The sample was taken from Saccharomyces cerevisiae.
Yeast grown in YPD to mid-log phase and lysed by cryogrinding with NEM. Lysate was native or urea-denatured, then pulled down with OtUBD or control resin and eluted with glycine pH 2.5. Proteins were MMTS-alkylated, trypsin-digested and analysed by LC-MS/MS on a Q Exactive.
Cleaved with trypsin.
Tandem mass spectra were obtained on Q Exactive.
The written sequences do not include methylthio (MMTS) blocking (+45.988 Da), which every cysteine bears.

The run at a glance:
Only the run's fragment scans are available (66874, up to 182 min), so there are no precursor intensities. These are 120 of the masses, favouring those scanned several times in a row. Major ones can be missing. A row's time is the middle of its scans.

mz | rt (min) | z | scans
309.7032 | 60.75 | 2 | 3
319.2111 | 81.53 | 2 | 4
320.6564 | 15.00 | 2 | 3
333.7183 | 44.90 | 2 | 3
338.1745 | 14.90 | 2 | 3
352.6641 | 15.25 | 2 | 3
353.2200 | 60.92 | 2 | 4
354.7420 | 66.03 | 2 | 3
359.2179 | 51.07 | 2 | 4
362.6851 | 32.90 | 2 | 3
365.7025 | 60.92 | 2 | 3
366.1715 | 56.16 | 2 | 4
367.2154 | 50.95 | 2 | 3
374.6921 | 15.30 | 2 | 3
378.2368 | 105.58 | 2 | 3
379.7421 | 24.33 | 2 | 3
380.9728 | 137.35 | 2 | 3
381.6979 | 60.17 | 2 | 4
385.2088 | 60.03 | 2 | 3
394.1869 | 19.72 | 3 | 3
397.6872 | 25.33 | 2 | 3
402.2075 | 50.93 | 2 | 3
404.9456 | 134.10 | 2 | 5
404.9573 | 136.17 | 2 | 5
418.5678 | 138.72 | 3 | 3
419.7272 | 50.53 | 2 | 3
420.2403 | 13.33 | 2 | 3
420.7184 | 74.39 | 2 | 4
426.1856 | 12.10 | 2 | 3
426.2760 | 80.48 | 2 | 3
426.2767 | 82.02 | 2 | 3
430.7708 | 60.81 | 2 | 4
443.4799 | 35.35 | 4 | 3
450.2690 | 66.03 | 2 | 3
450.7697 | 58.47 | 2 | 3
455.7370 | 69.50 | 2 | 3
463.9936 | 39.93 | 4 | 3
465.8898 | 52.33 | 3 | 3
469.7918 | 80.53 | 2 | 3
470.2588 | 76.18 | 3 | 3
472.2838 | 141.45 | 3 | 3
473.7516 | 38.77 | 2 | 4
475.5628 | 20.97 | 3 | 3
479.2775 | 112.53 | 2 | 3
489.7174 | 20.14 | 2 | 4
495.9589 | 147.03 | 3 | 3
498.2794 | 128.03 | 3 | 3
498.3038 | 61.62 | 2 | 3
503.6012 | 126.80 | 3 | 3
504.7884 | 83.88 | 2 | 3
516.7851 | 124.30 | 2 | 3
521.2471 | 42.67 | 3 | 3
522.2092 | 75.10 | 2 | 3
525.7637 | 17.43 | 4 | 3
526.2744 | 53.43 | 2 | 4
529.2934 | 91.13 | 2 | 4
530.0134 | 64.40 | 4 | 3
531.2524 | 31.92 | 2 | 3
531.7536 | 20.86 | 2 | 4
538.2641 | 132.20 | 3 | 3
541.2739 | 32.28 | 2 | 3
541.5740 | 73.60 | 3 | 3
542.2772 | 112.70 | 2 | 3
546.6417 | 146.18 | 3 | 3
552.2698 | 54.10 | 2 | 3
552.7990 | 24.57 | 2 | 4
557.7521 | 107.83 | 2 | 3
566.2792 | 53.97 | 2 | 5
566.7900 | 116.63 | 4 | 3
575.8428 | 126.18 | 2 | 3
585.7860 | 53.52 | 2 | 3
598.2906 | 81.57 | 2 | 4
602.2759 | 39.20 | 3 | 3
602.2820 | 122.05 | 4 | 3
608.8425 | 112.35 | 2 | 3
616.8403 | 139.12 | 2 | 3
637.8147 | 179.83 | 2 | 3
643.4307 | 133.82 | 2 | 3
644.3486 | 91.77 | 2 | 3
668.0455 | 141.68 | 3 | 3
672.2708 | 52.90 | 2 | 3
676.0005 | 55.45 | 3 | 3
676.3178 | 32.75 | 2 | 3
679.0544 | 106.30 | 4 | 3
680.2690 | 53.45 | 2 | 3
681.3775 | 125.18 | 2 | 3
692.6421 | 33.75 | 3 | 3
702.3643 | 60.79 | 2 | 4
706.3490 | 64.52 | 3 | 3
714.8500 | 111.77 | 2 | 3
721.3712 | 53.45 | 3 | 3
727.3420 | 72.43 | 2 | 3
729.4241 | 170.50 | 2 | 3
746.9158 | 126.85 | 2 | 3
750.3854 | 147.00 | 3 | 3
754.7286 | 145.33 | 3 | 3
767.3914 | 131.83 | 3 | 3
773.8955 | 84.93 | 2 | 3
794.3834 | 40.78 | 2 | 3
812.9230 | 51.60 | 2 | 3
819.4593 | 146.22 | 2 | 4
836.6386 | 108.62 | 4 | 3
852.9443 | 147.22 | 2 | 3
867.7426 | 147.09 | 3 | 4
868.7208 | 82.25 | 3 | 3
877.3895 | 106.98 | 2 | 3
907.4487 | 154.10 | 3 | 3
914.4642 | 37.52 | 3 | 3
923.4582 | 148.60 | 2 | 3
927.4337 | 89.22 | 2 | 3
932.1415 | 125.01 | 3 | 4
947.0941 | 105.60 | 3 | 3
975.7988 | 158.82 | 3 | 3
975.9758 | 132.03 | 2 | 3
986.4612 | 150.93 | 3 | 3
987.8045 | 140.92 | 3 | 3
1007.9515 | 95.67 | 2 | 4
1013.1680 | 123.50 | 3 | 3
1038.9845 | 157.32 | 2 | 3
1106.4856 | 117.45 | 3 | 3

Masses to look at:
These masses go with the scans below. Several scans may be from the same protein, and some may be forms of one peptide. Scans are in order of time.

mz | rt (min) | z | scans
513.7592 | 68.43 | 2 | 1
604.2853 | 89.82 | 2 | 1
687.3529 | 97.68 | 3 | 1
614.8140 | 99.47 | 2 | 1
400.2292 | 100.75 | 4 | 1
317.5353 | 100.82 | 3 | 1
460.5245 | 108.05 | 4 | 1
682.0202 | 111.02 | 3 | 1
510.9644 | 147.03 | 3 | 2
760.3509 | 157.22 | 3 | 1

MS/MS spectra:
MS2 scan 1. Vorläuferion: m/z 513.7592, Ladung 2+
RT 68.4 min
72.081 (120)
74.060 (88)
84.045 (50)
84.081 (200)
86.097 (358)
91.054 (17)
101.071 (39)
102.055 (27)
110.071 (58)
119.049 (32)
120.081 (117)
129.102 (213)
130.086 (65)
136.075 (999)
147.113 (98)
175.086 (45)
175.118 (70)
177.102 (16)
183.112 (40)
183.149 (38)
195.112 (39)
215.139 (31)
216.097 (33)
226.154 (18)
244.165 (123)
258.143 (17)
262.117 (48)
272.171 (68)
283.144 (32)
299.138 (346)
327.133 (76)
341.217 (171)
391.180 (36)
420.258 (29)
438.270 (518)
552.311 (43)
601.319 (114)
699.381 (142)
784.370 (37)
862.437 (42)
Ion assignments: {"y1": 147.113, "y2": 244.165, "y3": 341.217, "y4": 438.270, "y5": 552.311, "y6": 699.381, "y7": 862.437, "b2": 327.133, "y1-H2O": 129.102, "y1-NH3": 130.086, "y2-H2O": 226.154, "y4-H2O": 420.258, "a2": 299.138, "PP internal": 195.112, "FN internal": 262.117, "immonium K-NH3": 84.081, "immonium F": 120.081, "immonium Y": 136.075}
Best match: YYFNPPPK at M+1
ID confidence: 90%
Source protein: Essential for maintenance of the cell wall protein 1 (EMW1, P42842)

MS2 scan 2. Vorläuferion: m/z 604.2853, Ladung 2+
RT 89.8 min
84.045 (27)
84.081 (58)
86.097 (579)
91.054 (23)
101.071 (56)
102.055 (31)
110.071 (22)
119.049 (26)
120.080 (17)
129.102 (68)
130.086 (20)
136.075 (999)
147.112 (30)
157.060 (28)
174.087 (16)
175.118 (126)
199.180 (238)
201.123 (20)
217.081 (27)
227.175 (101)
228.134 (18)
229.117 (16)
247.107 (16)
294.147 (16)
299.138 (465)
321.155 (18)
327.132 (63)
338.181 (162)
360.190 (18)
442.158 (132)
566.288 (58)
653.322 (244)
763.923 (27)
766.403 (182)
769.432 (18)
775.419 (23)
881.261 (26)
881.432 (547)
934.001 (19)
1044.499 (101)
Ion assignments: {"y1": 175.118, "y2": 338.181, "y4": 566.288, "y5": 653.322, "y6": 766.403, "y7": 881.432, "y8": 1044.499, "b2": 327.132, "b3": 442.158, "y2-NH3": 321.155, "a2": 299.138, "LS internal": 201.123, "DL internal": 229.117, "immonium E-H2O": 84.045, "immonium L/I": 86.097, "immonium E": 102.055, "immonium Y": 136.075}
Best match: YYDLSVEYR
ID confidence: 99%
Source protein: Isocitrate dehydrogenase [NADP] cytoplasmic (IDP2, P41939)

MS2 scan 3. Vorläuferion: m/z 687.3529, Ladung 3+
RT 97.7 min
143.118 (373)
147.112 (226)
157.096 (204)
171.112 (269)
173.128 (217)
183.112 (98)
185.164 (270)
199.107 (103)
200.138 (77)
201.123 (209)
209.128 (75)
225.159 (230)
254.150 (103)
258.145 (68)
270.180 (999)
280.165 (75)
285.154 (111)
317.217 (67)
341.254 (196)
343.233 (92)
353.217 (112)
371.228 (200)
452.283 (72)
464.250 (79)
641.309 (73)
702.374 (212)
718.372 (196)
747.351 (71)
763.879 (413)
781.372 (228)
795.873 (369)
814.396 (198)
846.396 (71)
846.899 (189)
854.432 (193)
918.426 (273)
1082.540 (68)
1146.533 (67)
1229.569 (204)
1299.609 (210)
Ion assignments: {"y1": 147.112, "y3": 317.217, "y4": 464.250, "y7": 781.372, "y8": 918.426, "y10": 1146.533, "y13^2": 747.351, "y14^2": 795.873, "y15^2": 846.396, "b2": 157.096, "b3": 270.180, "y8-CH4SO": 854.432, "y10-CH4SO": 1082.540, "y11-CH4SO": 1229.569, "y14-CH4SO^2": 763.879, "y15-CH4SO^2": 814.396, "b5-H2O": 452.283, "GLVT internal": 371.228}
Best match: VGLVTPTVM(ox)DIHTSEM(ox)GIK
ID confidence: 99%
Source protein: Lipid droplet-associated triacylglycerol lipase (YPR147C, Q06522)

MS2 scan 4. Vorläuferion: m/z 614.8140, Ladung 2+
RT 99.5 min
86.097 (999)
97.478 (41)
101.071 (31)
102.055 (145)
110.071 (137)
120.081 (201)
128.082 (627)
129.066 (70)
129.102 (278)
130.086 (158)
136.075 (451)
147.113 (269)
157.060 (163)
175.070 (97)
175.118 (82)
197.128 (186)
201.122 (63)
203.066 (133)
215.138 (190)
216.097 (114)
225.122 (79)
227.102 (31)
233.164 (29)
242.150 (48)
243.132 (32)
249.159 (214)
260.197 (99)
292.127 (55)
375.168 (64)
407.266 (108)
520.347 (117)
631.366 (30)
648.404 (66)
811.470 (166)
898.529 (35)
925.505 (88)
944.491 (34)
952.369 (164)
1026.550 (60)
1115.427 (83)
Ion assignments: {"y1": 147.113, "y2": 260.197, "y3": 407.266, "y4": 520.347, "y5": 648.404, "y6": 811.470, "y7": 925.505, "y8": 1026.550, "b2": 203.066, "y1-H2O": 129.102, "y1-NH3": 130.086, "a2": 175.070, "TN internal": 216.097, "QL internal": 242.150, "YQ internal": 292.127, "immonium L/I": 86.097, "immonium Q": 101.071, "immonium F": 120.081, "immonium Y": 136.075}
Best match: SDTNYQLFIK
ID confidence: 99%
Source protein: Protein transport protein SEC39 (SEC39, Q12745)

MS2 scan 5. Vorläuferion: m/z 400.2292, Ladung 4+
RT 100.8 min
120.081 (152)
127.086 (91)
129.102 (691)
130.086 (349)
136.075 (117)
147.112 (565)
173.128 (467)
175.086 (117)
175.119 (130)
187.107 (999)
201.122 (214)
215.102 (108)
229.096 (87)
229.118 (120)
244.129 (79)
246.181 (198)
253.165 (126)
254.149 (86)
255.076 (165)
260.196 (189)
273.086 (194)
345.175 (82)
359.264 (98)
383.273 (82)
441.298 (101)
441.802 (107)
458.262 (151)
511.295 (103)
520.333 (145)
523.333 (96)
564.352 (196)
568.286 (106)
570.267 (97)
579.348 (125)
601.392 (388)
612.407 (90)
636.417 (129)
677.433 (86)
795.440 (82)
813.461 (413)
Ion assignments: {"y1": 147.112, "y2": 246.181, "y3^2": 173.128, "y5": 579.348, "y7": 813.461, "b2": 229.118, "y1-H2O": 129.102, "y1-NH3": 130.086, "a2": 201.122, "TDK internal": 345.175, "TDKI internal": 458.262, "PHSFV internal": 568.286, "immonium F": 120.081}
Best match: IDVTDKIPHSFVVK
ID confidence: 90%
Source protein: Lipid droplet-associated triacylglycerol lipase (YPR147C, Q06522)

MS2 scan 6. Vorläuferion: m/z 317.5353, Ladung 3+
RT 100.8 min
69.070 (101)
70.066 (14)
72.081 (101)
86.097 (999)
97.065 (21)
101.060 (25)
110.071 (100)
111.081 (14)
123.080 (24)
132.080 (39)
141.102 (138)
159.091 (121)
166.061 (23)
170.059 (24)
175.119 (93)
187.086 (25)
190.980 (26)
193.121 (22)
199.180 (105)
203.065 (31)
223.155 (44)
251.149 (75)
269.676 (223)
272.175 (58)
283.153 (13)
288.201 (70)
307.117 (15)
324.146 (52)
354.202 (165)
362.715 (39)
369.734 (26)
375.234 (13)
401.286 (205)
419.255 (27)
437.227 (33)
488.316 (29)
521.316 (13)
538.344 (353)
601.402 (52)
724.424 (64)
Ion assignments: {"y1": 175.119, "y2": 288.201, "y3": 401.286, "y4": 538.344, "y4^2": 269.676, "y5": 724.424, "y5^2": 362.715, "y6^2": 419.255, "y4-NH3": 521.316, "y5-NH3^2": 354.202, "a2": 199.180, "HL-CO internal": 223.155, "HL internal": 251.149, "WH internal": 324.146, "IWH internal": 437.227, "immonium L/I": 86.097, "immonium H": 110.071, "immonium W": 159.091}
Best match: IIWHLIR
ID confidence: 99%
Source protein: Isocitrate dehydrogenase [NADP] cytoplasmic (IDP2, P41939)

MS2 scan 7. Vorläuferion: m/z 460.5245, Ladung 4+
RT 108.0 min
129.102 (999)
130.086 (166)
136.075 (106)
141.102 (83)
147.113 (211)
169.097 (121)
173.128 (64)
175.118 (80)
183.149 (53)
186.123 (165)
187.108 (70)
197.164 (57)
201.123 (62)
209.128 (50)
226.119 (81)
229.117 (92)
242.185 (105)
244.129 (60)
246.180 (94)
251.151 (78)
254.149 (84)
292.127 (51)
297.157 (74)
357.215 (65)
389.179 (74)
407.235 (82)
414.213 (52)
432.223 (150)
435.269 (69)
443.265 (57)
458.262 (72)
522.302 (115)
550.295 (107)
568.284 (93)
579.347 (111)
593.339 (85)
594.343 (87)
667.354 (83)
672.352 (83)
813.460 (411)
Against scan 5, the neutral mass is about 241.18 Da heavier. The peaks in common include that scan's y1, y2, y3^2, y5 and y7.
Ion assignments: {"y1": 147.113, "y2": 246.180, "y3^2": 173.128, "y5": 579.347, "y7": 813.460, "y7^2": 407.235, "b2": 242.185, "y1-H2O": 129.102, "y1-NH3": 130.086, "KID internal": 357.215, "TDKI internal": 458.262, "PHSFV internal": 568.284, "PHSFVV internal": 667.354}
Best match: LKIDVTDKIPHSFVVK
ID confidence: 90%
Source protein: Lipid droplet-associated triacylglycerol lipase (YPR147C, Q06522)

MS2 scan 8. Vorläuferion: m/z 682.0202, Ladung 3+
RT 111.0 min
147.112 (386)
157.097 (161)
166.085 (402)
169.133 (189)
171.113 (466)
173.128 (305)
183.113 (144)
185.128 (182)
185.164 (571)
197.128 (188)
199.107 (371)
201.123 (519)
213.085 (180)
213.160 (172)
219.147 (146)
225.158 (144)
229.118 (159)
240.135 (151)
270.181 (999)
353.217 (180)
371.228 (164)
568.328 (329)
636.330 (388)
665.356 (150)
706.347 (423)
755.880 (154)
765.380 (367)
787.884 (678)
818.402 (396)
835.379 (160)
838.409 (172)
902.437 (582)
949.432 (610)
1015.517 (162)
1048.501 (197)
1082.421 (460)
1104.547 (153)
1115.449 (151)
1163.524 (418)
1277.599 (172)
Compared with scan 3, this peptide measures about 16.00 Da lighter. Recurring here: scan 3's b2, b3 and y1. Moved by the same mass, divided by the ion's charge: that scan's y7 to 765.380, y8 to 902.437, y14^2 to 787.884, y15^2 to 838.409.
Ion assignments: {"y1": 147.112, "y7": 765.380, "y8": 902.437, "y9": 1015.517, "y14^2": 787.884, "y15^2": 838.409, "b2": 157.097, "b3": 270.181, "y14-CH4SO^2": 755.880, "GLVT internal": 371.228}
Best match: VGLVTPTVM(ox)DIHTSEMGIK
ID confidence: 99%
Source protein: Lipid droplet-associated triacylglycerol lipase (YPR147C, Q06522)

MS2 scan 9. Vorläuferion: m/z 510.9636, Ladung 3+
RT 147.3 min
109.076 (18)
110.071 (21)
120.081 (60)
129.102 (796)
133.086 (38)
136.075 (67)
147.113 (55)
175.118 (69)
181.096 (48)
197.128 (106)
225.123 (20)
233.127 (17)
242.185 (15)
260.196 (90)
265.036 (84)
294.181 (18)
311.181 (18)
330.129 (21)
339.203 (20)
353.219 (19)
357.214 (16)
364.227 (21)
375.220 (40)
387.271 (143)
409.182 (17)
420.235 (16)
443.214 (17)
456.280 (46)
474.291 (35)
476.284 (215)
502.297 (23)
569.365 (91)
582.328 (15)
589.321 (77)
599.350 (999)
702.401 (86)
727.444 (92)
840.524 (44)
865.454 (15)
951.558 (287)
Ion assignments: {"y1": 147.113, "y2": 260.196, "y3": 375.220, "y4": 474.291, "y5": 589.321, "y6": 702.401, "b3": 357.214, "b4": 456.280, "b5": 569.365, "y1-H2O": 129.102, "y2-H2O": 242.185, "b3-H2O": 339.203, "immonium Y": 136.075}
Best match: DKLVLPYLDVDLK
ID confidence: 99%
Source protein: Isocitrate dehydrogenase [NADP] cytoplasmic (IDP2, P41939)

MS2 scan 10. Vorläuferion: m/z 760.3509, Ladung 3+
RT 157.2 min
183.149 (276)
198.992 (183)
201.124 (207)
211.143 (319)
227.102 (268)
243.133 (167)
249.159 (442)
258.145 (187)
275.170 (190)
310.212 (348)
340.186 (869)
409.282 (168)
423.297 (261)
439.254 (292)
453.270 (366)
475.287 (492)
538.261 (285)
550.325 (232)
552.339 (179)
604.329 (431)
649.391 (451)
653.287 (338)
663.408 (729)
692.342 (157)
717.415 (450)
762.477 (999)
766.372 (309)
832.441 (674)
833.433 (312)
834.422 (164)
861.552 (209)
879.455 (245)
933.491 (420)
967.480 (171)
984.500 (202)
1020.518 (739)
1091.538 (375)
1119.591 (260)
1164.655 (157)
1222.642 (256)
Ion assignments: nothing assigned
Best match: no reliable match

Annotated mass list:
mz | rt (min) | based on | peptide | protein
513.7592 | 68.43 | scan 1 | YYFNPPPK at M+1 | EMW1
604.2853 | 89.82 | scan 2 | YYDLSVEYR | IDP2
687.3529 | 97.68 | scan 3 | VGLVTPTVM(ox)DIHTSEM(ox)GIK | YPR147C
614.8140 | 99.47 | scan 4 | SDTNYQLFIK | SEC39
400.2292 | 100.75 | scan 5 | IDVTDKIPHSFVVK | YPR147C
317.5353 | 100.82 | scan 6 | IIWHLIR | IDP2
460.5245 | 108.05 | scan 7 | LKIDVTDKIPHSFVVK | YPR147C
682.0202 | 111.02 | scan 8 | VGLVTPTVM(ox)DIHTSEMGIK | YPR147C
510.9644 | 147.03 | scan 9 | DKLVLPYLDVDLK | IDP2
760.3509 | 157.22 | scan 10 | unknown | -

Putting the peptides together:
- Scans 2, 6 and 9: 3 peptides of Isocitrate dehydrogenase [NADP] cytoplasmic (IDP2, P41939). These scans cover residues 21-49 of its 412 residues.
- Scans 3, 5, 7 and 8: 3 peptides of Lipid droplet-associated triacylglycerol lipase (YPR147C, Q06522). These scans cover residues 131-149 and 279-294 of its 304 residues.